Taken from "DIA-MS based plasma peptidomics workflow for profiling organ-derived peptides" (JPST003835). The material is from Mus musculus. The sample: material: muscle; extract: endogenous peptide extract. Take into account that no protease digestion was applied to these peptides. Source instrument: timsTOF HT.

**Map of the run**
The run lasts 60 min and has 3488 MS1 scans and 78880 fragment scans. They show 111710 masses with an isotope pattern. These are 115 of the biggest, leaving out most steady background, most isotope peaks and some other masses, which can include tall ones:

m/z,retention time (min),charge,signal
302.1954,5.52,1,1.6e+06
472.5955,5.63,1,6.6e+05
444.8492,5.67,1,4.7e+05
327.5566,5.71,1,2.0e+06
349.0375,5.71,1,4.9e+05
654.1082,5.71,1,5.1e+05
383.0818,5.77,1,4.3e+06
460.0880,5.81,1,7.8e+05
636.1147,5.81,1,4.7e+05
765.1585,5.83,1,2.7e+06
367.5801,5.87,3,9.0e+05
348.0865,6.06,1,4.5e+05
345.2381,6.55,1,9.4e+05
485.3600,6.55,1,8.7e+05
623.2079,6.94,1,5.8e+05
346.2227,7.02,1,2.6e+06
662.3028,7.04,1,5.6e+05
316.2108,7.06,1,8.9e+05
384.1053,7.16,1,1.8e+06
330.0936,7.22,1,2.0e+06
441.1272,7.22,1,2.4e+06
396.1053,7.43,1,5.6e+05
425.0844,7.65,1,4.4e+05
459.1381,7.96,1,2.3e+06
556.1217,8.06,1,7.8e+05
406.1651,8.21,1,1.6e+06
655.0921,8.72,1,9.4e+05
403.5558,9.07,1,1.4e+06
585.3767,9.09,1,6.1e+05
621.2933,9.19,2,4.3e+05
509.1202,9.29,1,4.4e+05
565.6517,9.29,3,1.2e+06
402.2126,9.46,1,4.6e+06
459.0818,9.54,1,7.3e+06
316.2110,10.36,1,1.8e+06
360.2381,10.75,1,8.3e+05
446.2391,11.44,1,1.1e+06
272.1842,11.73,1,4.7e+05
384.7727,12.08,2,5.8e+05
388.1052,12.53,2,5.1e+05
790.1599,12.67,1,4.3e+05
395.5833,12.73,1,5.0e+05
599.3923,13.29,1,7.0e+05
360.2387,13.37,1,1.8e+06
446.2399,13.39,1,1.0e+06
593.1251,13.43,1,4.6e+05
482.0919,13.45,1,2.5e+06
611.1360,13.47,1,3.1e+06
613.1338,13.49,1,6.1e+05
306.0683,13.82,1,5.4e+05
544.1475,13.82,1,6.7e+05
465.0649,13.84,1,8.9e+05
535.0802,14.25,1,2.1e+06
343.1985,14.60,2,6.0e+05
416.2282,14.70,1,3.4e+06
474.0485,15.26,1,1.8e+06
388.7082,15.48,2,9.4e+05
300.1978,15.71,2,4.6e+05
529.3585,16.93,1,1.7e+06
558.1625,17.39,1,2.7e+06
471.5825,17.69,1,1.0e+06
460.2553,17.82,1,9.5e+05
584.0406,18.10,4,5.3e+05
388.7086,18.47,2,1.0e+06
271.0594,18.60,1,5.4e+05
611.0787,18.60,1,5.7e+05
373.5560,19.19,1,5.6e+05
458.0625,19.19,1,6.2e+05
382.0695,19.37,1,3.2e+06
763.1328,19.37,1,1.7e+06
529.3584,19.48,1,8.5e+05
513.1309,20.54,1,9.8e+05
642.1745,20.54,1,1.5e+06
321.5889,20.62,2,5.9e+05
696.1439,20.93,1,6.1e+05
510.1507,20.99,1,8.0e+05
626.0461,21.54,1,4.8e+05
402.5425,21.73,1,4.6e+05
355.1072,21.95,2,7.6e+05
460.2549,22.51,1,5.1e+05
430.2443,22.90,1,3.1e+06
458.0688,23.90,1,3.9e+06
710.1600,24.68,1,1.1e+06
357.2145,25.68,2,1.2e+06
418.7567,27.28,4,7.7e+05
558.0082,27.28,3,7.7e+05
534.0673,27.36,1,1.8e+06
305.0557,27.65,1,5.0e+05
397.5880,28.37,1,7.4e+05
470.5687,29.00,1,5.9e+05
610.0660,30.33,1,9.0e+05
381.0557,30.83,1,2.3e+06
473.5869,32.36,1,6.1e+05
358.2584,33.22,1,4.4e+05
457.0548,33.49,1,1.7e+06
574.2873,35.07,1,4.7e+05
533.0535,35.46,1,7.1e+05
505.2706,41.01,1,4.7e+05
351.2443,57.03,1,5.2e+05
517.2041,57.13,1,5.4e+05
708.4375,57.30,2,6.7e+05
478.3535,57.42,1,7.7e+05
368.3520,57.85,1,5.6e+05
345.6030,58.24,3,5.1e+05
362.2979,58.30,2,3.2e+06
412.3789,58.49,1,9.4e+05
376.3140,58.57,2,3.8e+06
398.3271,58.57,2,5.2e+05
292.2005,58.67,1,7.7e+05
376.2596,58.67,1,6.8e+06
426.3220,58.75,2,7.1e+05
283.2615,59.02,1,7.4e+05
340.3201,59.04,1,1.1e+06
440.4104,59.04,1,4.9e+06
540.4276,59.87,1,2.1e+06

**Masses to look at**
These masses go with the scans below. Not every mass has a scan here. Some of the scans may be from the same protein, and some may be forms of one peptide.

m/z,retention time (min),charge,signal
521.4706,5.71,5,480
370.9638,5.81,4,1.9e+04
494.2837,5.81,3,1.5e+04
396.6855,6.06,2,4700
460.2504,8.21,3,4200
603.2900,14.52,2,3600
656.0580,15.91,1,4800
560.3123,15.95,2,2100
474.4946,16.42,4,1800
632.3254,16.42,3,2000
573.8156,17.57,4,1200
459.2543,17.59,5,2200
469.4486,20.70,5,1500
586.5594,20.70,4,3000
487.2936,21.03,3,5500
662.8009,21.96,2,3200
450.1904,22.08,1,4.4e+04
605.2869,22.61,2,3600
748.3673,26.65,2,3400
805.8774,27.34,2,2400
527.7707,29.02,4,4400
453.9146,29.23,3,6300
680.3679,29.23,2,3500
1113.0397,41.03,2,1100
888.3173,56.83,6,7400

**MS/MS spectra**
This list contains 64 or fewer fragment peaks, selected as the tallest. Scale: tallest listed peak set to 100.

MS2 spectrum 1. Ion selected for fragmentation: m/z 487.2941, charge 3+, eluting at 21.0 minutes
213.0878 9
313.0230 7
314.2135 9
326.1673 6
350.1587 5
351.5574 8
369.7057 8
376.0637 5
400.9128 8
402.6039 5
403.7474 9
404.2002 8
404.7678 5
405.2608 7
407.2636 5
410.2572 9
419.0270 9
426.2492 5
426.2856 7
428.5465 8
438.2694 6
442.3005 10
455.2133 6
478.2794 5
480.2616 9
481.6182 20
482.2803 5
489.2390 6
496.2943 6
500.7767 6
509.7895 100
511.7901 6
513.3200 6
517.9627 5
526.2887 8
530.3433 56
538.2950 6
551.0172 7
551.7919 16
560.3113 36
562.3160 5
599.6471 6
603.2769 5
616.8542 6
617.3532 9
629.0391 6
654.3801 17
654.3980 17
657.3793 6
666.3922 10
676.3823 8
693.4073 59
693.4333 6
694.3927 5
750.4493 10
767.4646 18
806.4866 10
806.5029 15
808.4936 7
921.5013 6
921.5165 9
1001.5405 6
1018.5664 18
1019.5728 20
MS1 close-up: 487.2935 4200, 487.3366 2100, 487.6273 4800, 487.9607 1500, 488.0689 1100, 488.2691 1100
Ions assigned: 530.3433 -> y4, 693.4073 -> y5, 806.4866 -> y6, 403.7474 -> y6^2+, 921.5165 -> y7, 1018.5664 -> y8, 509.7895 -> y8^2+, 560.3113 -> y9^2+, 616.8542 -> y10^2+, 666.3922 -> y11^2+, 442.3005 -> b4, 654.3801 -> b6, 767.4646 -> b7, 513.3200 -> y4-17, 676.3823 -> y5-17, 1001.5405 -> y8-17, 500.7767 -> y8-18^2+, 551.7919 -> y9-17^2+, 657.3793 -> y11-18^2+, 481.6182 -> precursor-17^3+, 213.0878 -> int PD, 603.2769 -> int PDLYN, 617.3532 -> y10^2+ isotope, 1019.5728 -> y8 isotope
Proposed peptide: KVLTPDLYNKLR
Confidence: confident, 99%

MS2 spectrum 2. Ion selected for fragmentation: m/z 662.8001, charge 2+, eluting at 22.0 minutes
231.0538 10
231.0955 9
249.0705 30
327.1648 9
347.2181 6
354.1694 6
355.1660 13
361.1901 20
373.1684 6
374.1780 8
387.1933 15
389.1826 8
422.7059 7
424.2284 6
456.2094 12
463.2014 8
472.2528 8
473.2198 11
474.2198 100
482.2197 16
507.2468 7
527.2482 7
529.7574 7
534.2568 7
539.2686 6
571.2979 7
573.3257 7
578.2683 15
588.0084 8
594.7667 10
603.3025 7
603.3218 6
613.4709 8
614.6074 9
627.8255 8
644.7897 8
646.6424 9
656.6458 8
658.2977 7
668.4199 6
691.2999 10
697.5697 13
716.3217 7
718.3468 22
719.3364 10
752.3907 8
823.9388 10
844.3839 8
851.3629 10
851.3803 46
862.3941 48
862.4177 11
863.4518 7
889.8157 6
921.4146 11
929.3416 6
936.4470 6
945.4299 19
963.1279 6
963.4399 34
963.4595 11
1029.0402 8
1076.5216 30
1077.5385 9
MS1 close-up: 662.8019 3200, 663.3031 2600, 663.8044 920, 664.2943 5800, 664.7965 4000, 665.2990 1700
Ions assigned: 249.0705 -> y2, 463.2014 -> y4, 851.3803 -> y8, 373.1684 -> b3, 474.2198 -> b4, 658.2977 -> b6, 862.3941 -> b8, 963.4399 -> b9, 482.2197 -> b9^2+, 1076.5216 -> b10, 355.1660 -> b3-18, 456.2094 -> b4-18, 844.3839 -> b8-18, 945.4299 -> b9-18, 473.2198 -> b9-18^2+, 529.7574 -> b10-18^2+, 231.0955 -> int ET, 389.1826 -> int PSGF
Proposed peptide: DKETPSGFTLDD
Confidence: confident, 99%

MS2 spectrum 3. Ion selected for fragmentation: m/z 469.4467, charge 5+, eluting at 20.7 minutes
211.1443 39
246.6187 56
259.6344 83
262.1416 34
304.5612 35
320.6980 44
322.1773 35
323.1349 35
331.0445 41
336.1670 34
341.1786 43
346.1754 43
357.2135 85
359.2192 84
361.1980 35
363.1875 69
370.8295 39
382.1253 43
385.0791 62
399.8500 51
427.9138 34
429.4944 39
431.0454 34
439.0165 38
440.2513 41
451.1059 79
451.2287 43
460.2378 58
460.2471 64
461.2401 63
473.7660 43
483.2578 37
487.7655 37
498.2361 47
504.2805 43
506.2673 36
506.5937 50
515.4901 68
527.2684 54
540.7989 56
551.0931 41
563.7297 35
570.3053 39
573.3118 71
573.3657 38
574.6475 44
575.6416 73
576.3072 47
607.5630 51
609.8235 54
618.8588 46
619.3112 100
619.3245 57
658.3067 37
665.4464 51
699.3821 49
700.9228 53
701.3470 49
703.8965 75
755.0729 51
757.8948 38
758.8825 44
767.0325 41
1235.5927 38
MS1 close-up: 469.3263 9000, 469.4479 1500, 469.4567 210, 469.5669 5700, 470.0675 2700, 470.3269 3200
Ions assigned: 262.1416 -> y2, 363.1875 -> y3, 460.2378 -> y4, 701.3470 -> y12^2+, 757.8948 -> y13^2+, 575.6416 -> y15^3+, 357.2135 -> b3, 504.2805 -> b4, 619.3112 -> b5
Proposed peptide: KDLFDPIIQDRHGGYKPTDK
Confidence: probable, 90%

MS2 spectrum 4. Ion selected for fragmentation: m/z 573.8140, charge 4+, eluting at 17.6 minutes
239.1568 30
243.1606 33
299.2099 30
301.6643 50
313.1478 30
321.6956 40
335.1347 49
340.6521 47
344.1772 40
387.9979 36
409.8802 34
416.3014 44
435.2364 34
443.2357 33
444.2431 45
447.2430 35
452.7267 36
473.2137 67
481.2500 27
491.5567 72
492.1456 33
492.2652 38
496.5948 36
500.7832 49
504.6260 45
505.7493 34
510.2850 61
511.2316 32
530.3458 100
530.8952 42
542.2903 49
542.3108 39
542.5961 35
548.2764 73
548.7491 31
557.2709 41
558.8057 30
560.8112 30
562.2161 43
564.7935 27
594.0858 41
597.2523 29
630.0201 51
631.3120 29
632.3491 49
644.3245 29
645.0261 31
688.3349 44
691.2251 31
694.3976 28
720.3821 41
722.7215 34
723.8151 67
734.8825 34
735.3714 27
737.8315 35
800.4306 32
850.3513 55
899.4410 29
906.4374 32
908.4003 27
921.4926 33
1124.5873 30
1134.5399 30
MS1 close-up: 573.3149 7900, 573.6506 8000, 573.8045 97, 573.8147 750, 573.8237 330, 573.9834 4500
Ions assigned: 416.3014 -> y3, 530.3458 -> y4, 631.3120 -> b5, 481.2500 -> b8^2+, 800.4306 -> b14^2+, 500.7832 -> y8-18^2+, 734.8825 -> b13-18^2+, 735.3714 -> b13-17^2+
Proposed peptide: KHNNHMAKVLTPDLYNKLR
Confidence: probable, 90%

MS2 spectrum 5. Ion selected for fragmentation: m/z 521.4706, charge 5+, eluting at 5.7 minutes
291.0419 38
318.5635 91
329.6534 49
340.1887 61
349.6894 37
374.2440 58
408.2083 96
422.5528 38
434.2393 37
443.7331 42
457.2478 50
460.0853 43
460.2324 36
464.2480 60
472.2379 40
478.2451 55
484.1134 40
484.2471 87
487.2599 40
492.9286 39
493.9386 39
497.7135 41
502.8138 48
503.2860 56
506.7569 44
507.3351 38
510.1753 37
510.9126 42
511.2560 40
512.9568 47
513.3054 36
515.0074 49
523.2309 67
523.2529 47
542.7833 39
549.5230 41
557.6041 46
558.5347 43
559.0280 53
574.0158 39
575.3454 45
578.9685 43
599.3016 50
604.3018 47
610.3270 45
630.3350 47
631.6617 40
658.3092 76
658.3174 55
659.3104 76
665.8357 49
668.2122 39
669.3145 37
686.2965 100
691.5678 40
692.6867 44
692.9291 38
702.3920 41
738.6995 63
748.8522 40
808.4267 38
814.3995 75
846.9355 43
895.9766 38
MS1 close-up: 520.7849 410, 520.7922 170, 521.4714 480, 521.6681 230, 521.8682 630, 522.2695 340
Ions assigned: 374.2440 -> y3, 503.2860 -> y4, 434.2393 -> y7^2+, 492.9286 -> y12^3+, 846.9355 -> y14^2+, 523.2309 -> b5, 686.2965 -> b6, 814.3995 -> b7, 506.7569 -> b9^2+, 665.8357 -> y11-18^2+, 658.3092 -> a6
Proposed peptide: DRHGGYKPTDKHKTDLNHENLK
Confidence: probable, 90%

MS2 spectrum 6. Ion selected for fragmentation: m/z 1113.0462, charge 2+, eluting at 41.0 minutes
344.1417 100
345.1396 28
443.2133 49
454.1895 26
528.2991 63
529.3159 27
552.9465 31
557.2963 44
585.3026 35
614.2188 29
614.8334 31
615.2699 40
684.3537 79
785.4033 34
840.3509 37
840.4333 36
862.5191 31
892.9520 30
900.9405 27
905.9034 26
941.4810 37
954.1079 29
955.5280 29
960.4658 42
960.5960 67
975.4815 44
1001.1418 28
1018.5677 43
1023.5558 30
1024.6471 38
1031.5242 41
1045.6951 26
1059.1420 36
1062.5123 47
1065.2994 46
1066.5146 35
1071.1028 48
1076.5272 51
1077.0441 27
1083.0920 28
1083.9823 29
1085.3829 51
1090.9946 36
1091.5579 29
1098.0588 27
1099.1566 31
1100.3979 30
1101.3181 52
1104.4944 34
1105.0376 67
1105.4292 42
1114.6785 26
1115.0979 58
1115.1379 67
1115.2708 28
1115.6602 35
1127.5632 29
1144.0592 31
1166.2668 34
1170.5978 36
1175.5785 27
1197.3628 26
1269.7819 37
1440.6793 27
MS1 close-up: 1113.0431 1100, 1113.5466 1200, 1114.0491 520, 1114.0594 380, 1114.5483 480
Ions assigned: 585.3026 -> y11^2+, 1440.6793 -> y14, 344.1417 -> b3, 443.2133 -> b4, 684.3537 -> b6, 785.4033 -> b7, 941.4810 -> b9, 975.4815 -> b18^2+, 900.9405 -> b17-18^2+, 1066.5146 -> b20-18^2+
Proposed peptide: LDDVIQTGVDNPGHPFIMTVG
Confidence: likely, 80%
Close rivals: none of these (unlikely, 20%)

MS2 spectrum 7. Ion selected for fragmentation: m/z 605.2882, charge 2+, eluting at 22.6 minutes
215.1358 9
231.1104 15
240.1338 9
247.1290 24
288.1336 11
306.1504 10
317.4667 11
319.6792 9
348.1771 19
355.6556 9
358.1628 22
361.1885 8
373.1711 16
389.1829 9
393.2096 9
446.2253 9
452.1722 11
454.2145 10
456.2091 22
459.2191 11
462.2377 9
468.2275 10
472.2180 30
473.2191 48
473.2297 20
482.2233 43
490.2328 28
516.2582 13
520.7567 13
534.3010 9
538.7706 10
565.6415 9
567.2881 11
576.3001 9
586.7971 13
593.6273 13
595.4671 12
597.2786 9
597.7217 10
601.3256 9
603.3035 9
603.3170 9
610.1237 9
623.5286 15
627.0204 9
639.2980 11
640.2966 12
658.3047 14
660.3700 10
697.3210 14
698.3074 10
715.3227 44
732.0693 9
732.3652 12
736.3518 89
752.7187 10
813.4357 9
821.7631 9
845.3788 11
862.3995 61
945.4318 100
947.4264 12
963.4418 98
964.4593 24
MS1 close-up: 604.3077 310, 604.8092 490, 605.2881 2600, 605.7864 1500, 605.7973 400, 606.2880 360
Relative to scan 2, the neutral mass is about 115.02 Da lighter. The peaks in common include scan 2's b3, b6, b8, b9 and b9^2+. Shifted by that mass: that scan's y4 to 348.1771 (y3 here), y8 to 736.3518 (y7 here).
Ions assigned: 247.1290 -> y2, 348.1771 -> y3, 639.2980 -> y6, 736.3518 -> y7, 373.1711 -> b3, 658.3047 -> b6, 715.3227 -> b7, 358.1628 -> b7^2+, 862.3995 -> b8, 963.4418 -> b9, 482.2233 -> b9^2+, 538.7706 -> b10^2+, 456.2091 -> b4-18, 640.2966 -> b6-18, 697.3210 -> b7-18, 698.3074 -> b7-17, 945.4318 -> b9-18, 473.2191 -> b9-18^2+, 389.1829 -> int PSGF, 490.2328 -> int PSGFT, 603.3170 -> int PSGFTL
Proposed peptide: DKETPSGFTLD
Confidence: confident, 99%

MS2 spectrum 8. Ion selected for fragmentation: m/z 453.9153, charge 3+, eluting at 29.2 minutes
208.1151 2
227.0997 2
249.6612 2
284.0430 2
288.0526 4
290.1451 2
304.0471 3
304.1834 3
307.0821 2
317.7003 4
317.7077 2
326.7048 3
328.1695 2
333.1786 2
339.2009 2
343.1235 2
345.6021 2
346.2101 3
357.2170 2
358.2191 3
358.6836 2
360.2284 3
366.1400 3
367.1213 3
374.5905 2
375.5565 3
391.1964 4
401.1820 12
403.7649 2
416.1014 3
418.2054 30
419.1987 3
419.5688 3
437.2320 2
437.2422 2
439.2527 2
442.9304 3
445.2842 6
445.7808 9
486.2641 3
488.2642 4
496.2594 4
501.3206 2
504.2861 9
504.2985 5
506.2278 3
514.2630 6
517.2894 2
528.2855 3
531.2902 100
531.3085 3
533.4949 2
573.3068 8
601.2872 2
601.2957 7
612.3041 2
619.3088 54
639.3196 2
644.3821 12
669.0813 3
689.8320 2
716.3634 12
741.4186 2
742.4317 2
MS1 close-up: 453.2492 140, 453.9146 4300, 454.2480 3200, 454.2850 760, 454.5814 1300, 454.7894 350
Relative to scan 3, the neutral mass is about 983.47 Da lighter. Shared peaks include that scan's b3, b4 and b5.
Ions assigned: 290.1451 -> y2, 418.2054 -> y3, 531.2902 -> y4, 644.3821 -> y5, 741.4186 -> y6, 357.2170 -> b3, 504.2861 -> b4, 619.3088 -> b5, 716.3634 -> b6, 358.6836 -> b6^2+, 401.1820 -> y3-17, 514.2630 -> y4-17, 227.0997 -> b2-17, 339.2009 -> b3-18, 486.2641 -> b4-18, 601.2957 -> b5-18, 439.2527 -> int DPII
Proposed peptide: KDLFDPIIQDR
Confidence: confident, 99%

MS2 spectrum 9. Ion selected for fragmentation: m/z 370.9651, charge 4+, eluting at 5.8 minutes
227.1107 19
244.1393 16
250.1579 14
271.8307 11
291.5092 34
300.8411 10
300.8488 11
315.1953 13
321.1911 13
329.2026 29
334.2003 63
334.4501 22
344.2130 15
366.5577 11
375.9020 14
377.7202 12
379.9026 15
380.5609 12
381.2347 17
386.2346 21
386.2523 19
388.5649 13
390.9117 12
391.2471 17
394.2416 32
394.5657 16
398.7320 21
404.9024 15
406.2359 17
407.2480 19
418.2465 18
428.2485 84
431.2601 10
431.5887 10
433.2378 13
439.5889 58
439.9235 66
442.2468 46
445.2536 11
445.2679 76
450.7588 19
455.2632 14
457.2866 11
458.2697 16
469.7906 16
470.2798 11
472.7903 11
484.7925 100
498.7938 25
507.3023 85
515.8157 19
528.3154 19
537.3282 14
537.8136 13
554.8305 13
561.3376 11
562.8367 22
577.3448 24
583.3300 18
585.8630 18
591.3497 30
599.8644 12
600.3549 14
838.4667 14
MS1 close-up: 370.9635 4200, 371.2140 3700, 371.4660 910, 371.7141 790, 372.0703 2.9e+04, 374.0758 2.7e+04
Ions assigned: 244.1393 -> b2, 250.1579 -> b4^2+, 600.3549 -> b5, 407.2480 -> b7^2+, 271.8307 -> b7^3+, 450.7588 -> b8^2+, 300.8411 -> b8^3+, 507.3023 -> b9^2+, 381.2347 -> b10^3+, 599.8644 -> b11^2+, 227.1107 -> b2-17, 583.3300 -> b5-17, 398.7320 -> b7-17^2+, 442.2468 -> b8-17^2+, 562.8367 -> b10-17^2+, 591.3497 -> b11-17^2+
Proposed peptide: SRVRTGRSIKGYT
Confidence: confident, 99%

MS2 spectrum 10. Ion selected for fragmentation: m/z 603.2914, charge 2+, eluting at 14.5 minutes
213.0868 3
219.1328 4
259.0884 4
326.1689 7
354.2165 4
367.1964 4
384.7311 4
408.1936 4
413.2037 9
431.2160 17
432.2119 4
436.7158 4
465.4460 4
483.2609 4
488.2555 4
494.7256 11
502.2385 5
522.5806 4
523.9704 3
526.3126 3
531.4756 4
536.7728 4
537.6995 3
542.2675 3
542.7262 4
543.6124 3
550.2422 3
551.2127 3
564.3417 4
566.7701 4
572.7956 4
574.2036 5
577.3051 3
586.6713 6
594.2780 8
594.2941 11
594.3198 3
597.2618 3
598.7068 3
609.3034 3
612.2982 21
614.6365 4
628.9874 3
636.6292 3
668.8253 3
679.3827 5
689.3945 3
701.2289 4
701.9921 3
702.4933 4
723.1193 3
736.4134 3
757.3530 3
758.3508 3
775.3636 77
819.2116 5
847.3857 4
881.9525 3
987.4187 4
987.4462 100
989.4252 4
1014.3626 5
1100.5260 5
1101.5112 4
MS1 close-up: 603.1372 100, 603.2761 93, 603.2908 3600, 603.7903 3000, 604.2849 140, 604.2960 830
Ions assigned: 219.1328 -> y2, 431.2160 -> y4, 594.2780 -> y5, 354.2165 -> b3, 483.2609 -> b4, 612.2982 -> b5, 775.3636 -> b6, 436.7158 -> b7^2+, 987.4462 -> b8, 1100.5260 -> b9, 413.2037 -> y4-18, 594.2941 -> b5-18, 757.3530 -> b6-18, 213.0868 -> int PD
Proposed peptide: KPQEEYPDLS
Confidence: confident, 99%

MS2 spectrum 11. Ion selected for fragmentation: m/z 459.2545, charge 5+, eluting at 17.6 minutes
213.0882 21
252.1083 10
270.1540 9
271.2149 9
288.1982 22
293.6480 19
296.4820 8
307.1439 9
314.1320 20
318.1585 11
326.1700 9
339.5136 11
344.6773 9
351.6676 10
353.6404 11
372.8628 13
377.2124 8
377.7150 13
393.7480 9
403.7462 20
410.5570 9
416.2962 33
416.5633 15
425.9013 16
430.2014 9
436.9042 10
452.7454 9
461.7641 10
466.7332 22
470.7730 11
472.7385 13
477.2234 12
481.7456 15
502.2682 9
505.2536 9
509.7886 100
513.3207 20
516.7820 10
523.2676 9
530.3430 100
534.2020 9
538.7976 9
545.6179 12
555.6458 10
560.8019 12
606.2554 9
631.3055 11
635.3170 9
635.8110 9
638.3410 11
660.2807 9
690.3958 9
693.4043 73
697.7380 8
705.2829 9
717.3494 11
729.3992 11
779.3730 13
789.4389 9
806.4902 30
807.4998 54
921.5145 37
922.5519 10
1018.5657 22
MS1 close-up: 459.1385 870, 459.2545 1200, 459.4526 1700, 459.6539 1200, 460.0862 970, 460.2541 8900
The same neutral mass as scan 4, at another charge and at about the same time. Shared peaks include scan 4's b5, y3 and y4.
Ions assigned: 288.1982 -> y2, 416.2962 -> y3, 530.3430 -> y4, 693.4043 -> y5, 806.4902 -> y6, 403.7462 -> y6^2+, 921.5145 -> y7, 1018.5657 -> y8, 509.7886 -> y8^2+, 638.3410 -> y16^3+, 631.3055 -> b5, 513.3207 -> y4-17, 452.7454 -> y7-17^2+, 477.2234 -> b4-17, 472.7385 -> b8-17^2+, 213.0882 -> int PD, 252.1083 -> int HN, 314.1320 -> int TPD, 326.1700 -> int PDL
Proposed peptide: KHNNHMAKVLTPDLYNKLR
Confidence: confident, 99%

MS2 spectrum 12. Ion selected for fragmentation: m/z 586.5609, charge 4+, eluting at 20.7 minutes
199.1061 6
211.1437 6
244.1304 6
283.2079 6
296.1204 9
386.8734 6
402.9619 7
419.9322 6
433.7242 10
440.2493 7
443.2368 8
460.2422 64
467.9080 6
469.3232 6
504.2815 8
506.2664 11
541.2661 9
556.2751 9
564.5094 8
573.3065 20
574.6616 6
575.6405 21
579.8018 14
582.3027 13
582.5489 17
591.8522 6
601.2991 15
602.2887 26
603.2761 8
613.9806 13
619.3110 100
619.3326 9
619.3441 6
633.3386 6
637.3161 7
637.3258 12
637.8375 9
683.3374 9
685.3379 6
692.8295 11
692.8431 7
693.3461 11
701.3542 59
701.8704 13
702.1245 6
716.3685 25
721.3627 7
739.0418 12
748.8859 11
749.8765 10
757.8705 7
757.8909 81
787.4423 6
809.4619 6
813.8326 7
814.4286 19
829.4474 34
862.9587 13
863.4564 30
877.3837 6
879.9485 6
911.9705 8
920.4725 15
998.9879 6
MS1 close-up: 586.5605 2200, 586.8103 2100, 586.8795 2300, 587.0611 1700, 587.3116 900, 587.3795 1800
The same neutral mass as scan 3, at another charge and at about the same time. Shared peaks include that scan's b4, b5, y4, y12^2+, y13^2+ and y15^3+.
Ions assigned: 460.2422 -> y4, 579.8018 -> y10^2+, 386.8734 -> y10^3+, 637.3161 -> y11^2+, 701.3542 -> y12^2+, 467.9080 -> y12^3+, 757.8909 -> y13^2+, 814.4286 -> y14^2+, 862.9587 -> y15^2+, 575.6405 -> y15^3+, 920.4725 -> y16^2+, 613.9806 -> y16^3+, 739.0418 -> y19^3+, 244.1304 -> b2, 504.2815 -> b4, 619.3110 -> b5, 716.3685 -> b6, 829.4474 -> b7, 692.8295 -> y12-17^2+, 748.8859 -> y13-18^2+, 911.9705 -> y16-17^2+, 601.2991 -> b5-18, 602.2887 -> b5-17, 582.3027 -> precursor-17^4+, 199.1061 -> int PT, 211.1437 -> int PI, 582.5489 -> precursor-17^4+ isotope
Proposed peptide: KDLFDPIIQDRHGGYKPTDK
Confidence: confident, 99%

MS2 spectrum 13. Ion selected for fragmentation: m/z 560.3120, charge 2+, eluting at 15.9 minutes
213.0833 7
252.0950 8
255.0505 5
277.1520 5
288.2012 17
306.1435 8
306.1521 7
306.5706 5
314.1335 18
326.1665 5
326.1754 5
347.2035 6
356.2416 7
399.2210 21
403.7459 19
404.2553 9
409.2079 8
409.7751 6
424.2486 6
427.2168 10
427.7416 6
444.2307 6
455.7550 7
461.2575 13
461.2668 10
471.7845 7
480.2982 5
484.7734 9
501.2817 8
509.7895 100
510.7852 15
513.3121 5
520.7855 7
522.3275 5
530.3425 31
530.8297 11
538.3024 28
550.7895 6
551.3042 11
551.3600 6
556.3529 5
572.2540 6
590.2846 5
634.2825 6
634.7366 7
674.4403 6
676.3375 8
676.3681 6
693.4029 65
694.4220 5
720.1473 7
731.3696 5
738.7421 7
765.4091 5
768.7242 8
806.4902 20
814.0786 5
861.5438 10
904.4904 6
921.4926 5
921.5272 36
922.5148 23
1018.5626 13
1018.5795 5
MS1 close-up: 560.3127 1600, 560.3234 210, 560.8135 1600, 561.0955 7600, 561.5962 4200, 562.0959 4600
Relative to scan 1, this peptide measures about 340.25 Da lighter. The peaks in common include scan 1's y4, y5, y6, y6^2+, y7, y8 and y8^2+. Moved by the same mass: that scan's b6 to 314.1335 (b3 here), b7 to 427.2168 (b4 here).
Ions assigned: 288.2012 -> y2, 530.3425 -> y4, 693.4029 -> y5, 347.2035 -> y5^2+, 806.4902 -> y6, 403.7459 -> y6^2+, 921.5272 -> y7, 461.2575 -> y7^2+, 1018.5626 -> y8, 509.7895 -> y8^2+, 314.1335 -> b3, 427.2168 -> b4, 590.2846 -> b5, 513.3121 -> y4-17, 676.3681 -> y5-17, 904.4904 -> y7-17, 501.2817 -> y8-17^2+, 409.2079 -> b4-18, 399.2210 -> a4, 551.3042 -> precursor-18^2+, 277.1520 -> int LY, 731.3696 -> int PDLYNK
Proposed peptide: TPDLYNKLR
Confidence: confident, 99%

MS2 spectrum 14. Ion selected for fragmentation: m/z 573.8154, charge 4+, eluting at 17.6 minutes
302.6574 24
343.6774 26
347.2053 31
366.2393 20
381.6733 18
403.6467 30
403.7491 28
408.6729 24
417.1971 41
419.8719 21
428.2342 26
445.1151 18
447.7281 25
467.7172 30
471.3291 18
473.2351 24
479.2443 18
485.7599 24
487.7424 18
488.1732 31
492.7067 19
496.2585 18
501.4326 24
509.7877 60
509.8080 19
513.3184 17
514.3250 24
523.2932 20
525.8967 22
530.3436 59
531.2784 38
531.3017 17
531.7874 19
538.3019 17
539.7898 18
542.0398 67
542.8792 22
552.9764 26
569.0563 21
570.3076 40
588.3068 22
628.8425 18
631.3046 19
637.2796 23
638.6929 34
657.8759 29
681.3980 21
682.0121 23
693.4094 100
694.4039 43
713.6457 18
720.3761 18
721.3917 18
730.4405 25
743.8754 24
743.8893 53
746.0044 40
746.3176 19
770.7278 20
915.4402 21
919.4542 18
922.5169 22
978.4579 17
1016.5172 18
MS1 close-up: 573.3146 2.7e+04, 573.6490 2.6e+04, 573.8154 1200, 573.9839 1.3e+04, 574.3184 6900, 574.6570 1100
Same neutral mass as scan 11, in a different charge state and at about the same time. Shared peaks include scan 11's b5, y4, y5, y6^2+ and y8^2+.
Ions assigned: 530.3436 -> y4, 693.4094 -> y5, 347.2053 -> y5^2+, 403.7491 -> y6^2+, 509.7877 -> y8^2+, 730.4405 -> y12^2+, 631.3046 -> b5, 381.6733 -> b6^2+, 417.1971 -> b7^2+, 743.8893 -> b13^2+, 496.2585 -> b13^3+, 588.3068 -> b15^3+, 513.3184 -> y4-17, 657.8759 -> y11-17^2+, 628.8425 -> b11-18^2+
Proposed peptide: KHNNHMAKVLTPDLYNKLR
Confidence: probable, 90%

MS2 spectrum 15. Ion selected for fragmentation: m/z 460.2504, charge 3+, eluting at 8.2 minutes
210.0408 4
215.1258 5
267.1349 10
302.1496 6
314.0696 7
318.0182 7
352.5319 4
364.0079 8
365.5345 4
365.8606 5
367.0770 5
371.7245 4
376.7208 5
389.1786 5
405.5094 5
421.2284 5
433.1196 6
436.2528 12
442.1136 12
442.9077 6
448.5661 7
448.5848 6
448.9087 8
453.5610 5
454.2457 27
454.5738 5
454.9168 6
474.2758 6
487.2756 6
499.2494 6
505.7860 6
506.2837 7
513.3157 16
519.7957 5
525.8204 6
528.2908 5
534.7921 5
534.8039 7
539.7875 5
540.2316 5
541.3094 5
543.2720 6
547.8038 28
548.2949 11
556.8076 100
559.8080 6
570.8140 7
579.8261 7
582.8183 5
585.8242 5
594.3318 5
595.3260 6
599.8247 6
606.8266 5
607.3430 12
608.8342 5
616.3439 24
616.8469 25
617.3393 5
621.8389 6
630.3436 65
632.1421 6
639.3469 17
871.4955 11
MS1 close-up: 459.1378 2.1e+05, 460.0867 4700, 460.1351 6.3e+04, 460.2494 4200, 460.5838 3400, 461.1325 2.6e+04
Ions assigned: 267.1349 -> y2, 513.3157 -> b4, 871.4955 -> b7, 436.2528 -> b7^2+, 528.2908 -> b9^2+, 556.8076 -> b10^2+, 630.3436 -> b11^2+, 376.7208 -> b6-18^2+, 547.8038 -> b10-18^2+, 548.2949 -> b10-17^2+, 621.8389 -> b11-17^2+, 454.2457 -> precursor-18^3+, 454.5738 -> precursor-17^3+
Proposed peptide: KLRDKETPSGFT
Confidence: probable, 90%

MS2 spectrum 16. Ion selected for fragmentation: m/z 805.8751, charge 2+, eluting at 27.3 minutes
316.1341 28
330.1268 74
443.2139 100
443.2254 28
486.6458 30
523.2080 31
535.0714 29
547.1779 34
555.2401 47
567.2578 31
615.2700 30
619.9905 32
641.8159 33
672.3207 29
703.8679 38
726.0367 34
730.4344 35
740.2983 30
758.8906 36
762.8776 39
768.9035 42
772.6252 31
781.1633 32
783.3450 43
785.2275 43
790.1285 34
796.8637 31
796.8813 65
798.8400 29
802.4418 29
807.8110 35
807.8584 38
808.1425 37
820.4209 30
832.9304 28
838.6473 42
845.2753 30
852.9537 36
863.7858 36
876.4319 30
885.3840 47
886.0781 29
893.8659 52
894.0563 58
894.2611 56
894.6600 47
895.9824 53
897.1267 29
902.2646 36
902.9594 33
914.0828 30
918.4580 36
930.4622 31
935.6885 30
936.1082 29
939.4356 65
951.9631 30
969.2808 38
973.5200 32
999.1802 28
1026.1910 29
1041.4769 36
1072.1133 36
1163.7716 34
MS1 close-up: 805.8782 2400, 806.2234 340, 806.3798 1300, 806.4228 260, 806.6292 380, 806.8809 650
Ions assigned: 783.3450 -> y7, 939.4356 -> y9, 330.1268 -> b3, 443.2139 -> b4, 672.3207 -> b6, 796.8637 -> precursor-18^2+
Proposed peptide: DDVIQTGVDNPGHPF
Confidence: probable, 90%

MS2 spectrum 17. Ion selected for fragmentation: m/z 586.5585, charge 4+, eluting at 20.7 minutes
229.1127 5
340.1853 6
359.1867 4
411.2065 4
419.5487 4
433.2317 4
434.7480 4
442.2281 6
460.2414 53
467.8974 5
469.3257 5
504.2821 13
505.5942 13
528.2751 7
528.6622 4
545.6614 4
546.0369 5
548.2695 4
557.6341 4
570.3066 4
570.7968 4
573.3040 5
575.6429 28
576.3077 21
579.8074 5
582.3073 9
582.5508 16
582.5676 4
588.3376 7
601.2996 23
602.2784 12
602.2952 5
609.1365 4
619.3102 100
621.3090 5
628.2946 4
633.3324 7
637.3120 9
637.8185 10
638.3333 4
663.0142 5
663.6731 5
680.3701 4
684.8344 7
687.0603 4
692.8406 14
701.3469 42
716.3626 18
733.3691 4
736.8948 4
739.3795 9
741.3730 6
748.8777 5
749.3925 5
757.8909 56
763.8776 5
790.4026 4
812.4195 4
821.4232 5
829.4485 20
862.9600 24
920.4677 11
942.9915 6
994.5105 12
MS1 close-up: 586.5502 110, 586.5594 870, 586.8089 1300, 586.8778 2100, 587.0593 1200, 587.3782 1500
The same neutral mass as scan 3, in a different charge state and at about the same time. Recurring here: scan 3's b4, b5, y4, y12^2+, y13^2+ and y15^3+.
Ions assigned: 460.2414 -> y4, 588.3376 -> y5, 579.8074 -> y10^2+, 637.3120 -> y11^2+, 701.3469 -> y12^2+, 467.8974 -> y12^3+, 757.8909 -> y13^2+, 505.5942 -> y13^3+, 862.9600 -> y15^2+, 575.6429 -> y15^3+, 920.4677 -> y16^2+, 663.0142 -> y17^3+, 504.2821 -> b4, 619.3102 -> b5, 716.3626 -> b6, 829.4485 -> b7, 442.2281 -> y4-18, 790.4026 -> y7-18, 570.7968 -> y10-18^2+, 692.8406 -> y12-17^2+, 748.8777 -> y13-18^2+, 340.1853 -> b3-17, 601.2996 -> b5-18, 602.2784 -> b5-17, 812.4195 -> b7-17, 582.3073 -> precursor-17^4+, 637.8185 -> y11^2+ isotope
Proposed peptide: KDLFDPIIQDRHGGYKPTDK
Confidence: confident, 99%

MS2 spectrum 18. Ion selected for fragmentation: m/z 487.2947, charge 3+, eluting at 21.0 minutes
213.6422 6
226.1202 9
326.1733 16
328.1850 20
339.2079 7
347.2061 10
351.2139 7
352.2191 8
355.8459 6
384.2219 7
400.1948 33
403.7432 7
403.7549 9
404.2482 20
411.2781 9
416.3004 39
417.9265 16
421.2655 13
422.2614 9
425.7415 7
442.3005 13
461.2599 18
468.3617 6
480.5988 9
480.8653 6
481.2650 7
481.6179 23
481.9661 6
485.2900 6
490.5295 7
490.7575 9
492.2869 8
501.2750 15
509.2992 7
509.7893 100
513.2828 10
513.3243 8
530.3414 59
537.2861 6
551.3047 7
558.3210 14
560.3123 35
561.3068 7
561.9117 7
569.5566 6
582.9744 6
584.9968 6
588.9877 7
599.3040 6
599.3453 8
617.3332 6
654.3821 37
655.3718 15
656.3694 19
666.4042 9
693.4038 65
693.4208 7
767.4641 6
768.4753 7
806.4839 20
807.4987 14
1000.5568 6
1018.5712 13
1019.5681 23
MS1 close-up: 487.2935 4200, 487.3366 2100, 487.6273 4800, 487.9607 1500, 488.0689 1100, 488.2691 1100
The same precursor as scan 1 and at about the same time. The peaks in common include that scan's b7, y4, y5, y6, y6^2+, y8, y8^2+ and y9^2+.
Ions assigned: 416.3004 -> y3, 530.3414 -> y4, 693.4038 -> y5, 347.2061 -> y5^2+, 806.4839 -> y6, 403.7432 -> y6^2+, 461.2599 -> y7^2+, 1018.5712 -> y8, 509.7893 -> y8^2+, 560.3123 -> y9^2+, 442.3005 -> b4, 654.3821 -> b6, 767.4641 -> b7, 513.3243 -> y4-17, 1000.5568 -> y8-18, 501.2750 -> y8-17^2+, 551.3047 -> y9-18^2+, 481.6179 -> precursor-17^3+, 326.1733 -> int PDL
Proposed peptide: KVLTPDLYNKLR
Confidence: confident, 99%

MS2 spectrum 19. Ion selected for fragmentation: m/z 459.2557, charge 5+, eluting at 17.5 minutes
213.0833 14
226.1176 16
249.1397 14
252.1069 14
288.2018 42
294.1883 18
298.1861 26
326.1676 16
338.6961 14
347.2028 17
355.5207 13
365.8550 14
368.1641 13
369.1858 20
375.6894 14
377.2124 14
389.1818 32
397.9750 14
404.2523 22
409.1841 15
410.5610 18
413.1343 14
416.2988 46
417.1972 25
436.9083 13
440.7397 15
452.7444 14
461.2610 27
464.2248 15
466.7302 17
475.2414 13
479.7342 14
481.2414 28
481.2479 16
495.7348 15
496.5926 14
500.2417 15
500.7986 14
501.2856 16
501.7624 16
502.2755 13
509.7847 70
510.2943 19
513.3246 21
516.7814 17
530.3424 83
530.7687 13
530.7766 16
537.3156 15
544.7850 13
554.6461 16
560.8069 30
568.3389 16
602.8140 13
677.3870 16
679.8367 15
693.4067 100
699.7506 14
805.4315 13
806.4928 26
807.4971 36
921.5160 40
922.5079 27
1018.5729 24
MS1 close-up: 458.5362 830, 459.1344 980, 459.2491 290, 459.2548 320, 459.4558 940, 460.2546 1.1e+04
Same precursor as scan 11 and at about the same time. The peaks in common include scan 11's y2, y3, y4, y5, y6, y7, y8 and y8^2+.
Ions assigned: 288.2018 -> y2, 416.2988 -> y3, 530.3424 -> y4, 693.4067 -> y5, 347.2028 -> y5^2+, 806.4928 -> y6, 921.5160 -> y7, 461.2610 -> y7^2+, 1018.5729 -> y8, 509.7847 -> y8^2+, 554.6461 -> y14^3+, 417.1972 -> b7^2+, 481.2414 -> b8^2+, 530.7766 -> b9^2+, 338.6961 -> y5-17^2+, 452.7444 -> y7-17^2+, 252.1069 -> int HN
Proposed peptide: KHNNHMAKVLTPDLYNKLR
Confidence: confident, 99%

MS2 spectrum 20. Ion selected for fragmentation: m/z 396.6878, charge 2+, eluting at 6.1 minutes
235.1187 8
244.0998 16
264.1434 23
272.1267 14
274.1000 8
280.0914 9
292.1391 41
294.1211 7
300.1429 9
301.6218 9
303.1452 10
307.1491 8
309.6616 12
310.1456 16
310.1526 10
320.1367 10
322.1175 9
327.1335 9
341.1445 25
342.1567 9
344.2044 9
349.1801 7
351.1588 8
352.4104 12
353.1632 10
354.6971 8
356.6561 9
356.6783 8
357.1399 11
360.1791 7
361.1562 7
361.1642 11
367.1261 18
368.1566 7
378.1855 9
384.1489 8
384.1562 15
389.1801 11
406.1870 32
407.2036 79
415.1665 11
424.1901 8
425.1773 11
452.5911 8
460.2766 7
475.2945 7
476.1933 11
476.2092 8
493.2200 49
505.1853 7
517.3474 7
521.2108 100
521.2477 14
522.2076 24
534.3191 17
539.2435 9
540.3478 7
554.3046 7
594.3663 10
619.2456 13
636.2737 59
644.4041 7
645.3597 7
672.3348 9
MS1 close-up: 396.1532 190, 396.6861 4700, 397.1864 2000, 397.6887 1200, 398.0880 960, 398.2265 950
Ions assigned: 310.1526 -> y3, 407.2036 -> y4, 521.2477 -> y5, 636.2737 -> y6, 272.1267 -> b3, 235.1187 -> y2-18, 292.1391 -> y3-18, 619.2456 -> y6-17, 368.1566 -> b4-18, 384.1489 -> int DNPG, 406.1870 -> int NPGH
Proposed peptide: GVDNPGHP
Confidence: probable, 90%

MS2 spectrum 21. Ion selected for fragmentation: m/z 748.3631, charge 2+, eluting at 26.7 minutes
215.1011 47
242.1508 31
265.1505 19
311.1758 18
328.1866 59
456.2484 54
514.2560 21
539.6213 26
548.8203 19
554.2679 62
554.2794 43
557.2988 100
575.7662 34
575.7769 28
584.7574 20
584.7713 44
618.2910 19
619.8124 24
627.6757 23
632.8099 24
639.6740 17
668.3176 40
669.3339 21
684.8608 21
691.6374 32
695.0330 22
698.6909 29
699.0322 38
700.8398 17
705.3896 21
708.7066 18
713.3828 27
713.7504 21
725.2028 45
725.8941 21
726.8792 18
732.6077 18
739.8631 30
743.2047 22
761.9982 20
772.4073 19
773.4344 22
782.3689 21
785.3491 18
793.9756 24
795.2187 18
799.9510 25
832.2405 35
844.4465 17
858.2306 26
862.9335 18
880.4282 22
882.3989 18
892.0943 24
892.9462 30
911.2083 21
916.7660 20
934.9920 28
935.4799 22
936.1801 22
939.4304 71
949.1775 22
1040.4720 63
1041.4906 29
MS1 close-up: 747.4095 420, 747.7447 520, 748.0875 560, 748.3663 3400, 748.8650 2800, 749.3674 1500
Relative to scan 16, this peptide measures about 115.02 Da lighter. Shared peaks include scan 16's y9. Shifted by that mass: that scan's b3 to 215.1011 (b2 here), b4 to 328.1866 (b3 here), b6 to 557.2988 (b5 here), y7 to 668.3176 (y6 here).
Ions assigned: 554.2679 -> y5, 668.3176 -> y6, 882.3989 -> y8, 939.4304 -> y9, 1040.4720 -> y10, 584.7713 -> y11^2+, 215.1011 -> b2, 328.1866 -> b3, 456.2484 -> b4, 557.2988 -> b5, 713.3828 -> b7, 575.7662 -> y11-18^2+, 632.8099 -> y12-17^2+, 739.8631 -> precursor-17^2+
Proposed peptide: DVIQTGVDNPGHPF
Confidence: confident, 99%

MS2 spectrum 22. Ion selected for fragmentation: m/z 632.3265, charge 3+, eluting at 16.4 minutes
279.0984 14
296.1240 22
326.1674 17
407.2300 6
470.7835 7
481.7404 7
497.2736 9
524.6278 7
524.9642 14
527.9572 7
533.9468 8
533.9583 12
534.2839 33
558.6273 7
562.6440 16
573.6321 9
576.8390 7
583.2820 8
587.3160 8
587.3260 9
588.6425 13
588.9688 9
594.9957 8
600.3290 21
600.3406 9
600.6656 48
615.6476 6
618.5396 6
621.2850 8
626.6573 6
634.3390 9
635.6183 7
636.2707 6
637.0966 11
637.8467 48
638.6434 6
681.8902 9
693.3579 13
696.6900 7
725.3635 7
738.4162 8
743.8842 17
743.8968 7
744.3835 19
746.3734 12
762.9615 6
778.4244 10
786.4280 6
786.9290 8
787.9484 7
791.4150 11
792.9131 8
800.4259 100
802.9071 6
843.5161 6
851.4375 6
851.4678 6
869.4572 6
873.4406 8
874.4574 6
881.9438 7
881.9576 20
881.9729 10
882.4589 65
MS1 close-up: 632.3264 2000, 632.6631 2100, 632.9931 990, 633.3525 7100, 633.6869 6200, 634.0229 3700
Ions assigned: 296.1240 -> y2, 621.2850 -> y5, 587.3160 -> b10^2+, 637.8467 -> b11^2+, 743.8842 -> b13^2+, 800.4259 -> b14^2+, 881.9576 -> b15^2+, 279.0984 -> y2-17, 791.4150 -> b14-18^2+, 873.4406 -> b15-17^2+, 744.3835 -> b13^2+ isotope
Proposed peptide: KHNNHMAKVLTPDLYN
Confidence: probable, 90%

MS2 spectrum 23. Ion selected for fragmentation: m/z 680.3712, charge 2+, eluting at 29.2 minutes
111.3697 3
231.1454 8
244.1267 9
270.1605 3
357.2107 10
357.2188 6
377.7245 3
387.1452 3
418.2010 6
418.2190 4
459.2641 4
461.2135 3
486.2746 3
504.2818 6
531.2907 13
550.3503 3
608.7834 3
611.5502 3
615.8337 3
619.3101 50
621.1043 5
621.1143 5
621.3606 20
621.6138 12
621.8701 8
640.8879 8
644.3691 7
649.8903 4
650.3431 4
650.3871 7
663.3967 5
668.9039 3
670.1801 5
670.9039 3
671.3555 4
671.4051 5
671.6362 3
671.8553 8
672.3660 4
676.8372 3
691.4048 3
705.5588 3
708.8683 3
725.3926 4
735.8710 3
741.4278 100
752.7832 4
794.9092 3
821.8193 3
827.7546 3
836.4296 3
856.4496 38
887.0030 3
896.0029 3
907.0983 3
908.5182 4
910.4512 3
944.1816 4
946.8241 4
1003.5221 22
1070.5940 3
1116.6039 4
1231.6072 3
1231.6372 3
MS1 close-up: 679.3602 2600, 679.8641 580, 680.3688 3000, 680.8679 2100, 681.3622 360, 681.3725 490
The same neutral mass as scan 8, in a different charge state and at about the same time. Shared peaks include that scan's b3, b4, b5, y3, y4, y5 and y6.
Ions assigned: 418.2010 -> y3, 531.2907 -> y4, 644.3691 -> y5, 741.4278 -> y6, 856.4496 -> y7, 1003.5221 -> y8, 1116.6039 -> y9, 1231.6372 -> y10, 244.1267 -> b2, 357.2107 -> b3, 504.2818 -> b4, 619.3101 -> b5, 1070.5940 -> b9, 486.2746 -> b4-18, 671.3555 -> precursor-18^2+, 671.8553 -> precursor-17^2+
Proposed peptide: KDLFDPIIQDR
Confidence: confident, 99%

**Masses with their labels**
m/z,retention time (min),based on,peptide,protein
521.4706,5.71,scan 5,DRHGGYKPTDKHKTDLNHENLK,Ckm
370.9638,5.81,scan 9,SRVRTGRSIKGYT,Ckm
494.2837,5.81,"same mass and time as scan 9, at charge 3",SRVRTGRSIKGYT,Ckm
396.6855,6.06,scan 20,GVDNPGHP,Ckm (or a close relative)
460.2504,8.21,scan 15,KLRDKETPSGFT,Ckm
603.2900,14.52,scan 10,KPQEEYPDLS,Ckm
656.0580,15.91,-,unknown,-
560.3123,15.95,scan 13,TPDLYNKLR,Ckm
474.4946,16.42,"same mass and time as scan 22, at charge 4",KHNNHMAKVLTPDLYN,Ckm
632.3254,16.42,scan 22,KHNNHMAKVLTPDLYN,Ckm
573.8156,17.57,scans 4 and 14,KHNNHMAKVLTPDLYNKLR,Ckm
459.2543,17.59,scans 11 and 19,KHNNHMAKVLTPDLYNKLR,Ckm
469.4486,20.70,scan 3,KDLFDPIIQDRHGGYKPTDK,Ckm
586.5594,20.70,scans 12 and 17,KDLFDPIIQDRHGGYKPTDK,Ckm
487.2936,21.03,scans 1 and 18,KVLTPDLYNKLR,Ckm
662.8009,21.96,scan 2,DKETPSGFTLDD,Ckm
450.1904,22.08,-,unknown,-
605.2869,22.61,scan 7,DKETPSGFTLD,Ckm
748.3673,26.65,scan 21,DVIQTGVDNPGHPF,Ckm
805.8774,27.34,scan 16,DDVIQTGVDNPGHPF,Ckm
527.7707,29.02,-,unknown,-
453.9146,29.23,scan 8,KDLFDPIIQDR,Ckm
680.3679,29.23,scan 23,KDLFDPIIQDR,Ckm
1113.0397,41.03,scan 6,LDDVIQTGVDNPGHPFIMTVG (uncertain),"Ckm, if the peptide is right"
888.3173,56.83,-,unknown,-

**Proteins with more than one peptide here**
- Scans 1, 2, 3, 4, 5, 7, 8, 9, 10, 11, 12, 13, 14, 15, 16, 17, 18, 19, 20, 21, 22 and 23: 15 peptides of Creatine kinase M-type (Ckm, P07310). These scans cover residues 15-68, 86-116 and 129-141 of its 381 residues. 1 of the peptides could also come from a close relative. Scan 6 may belong here too.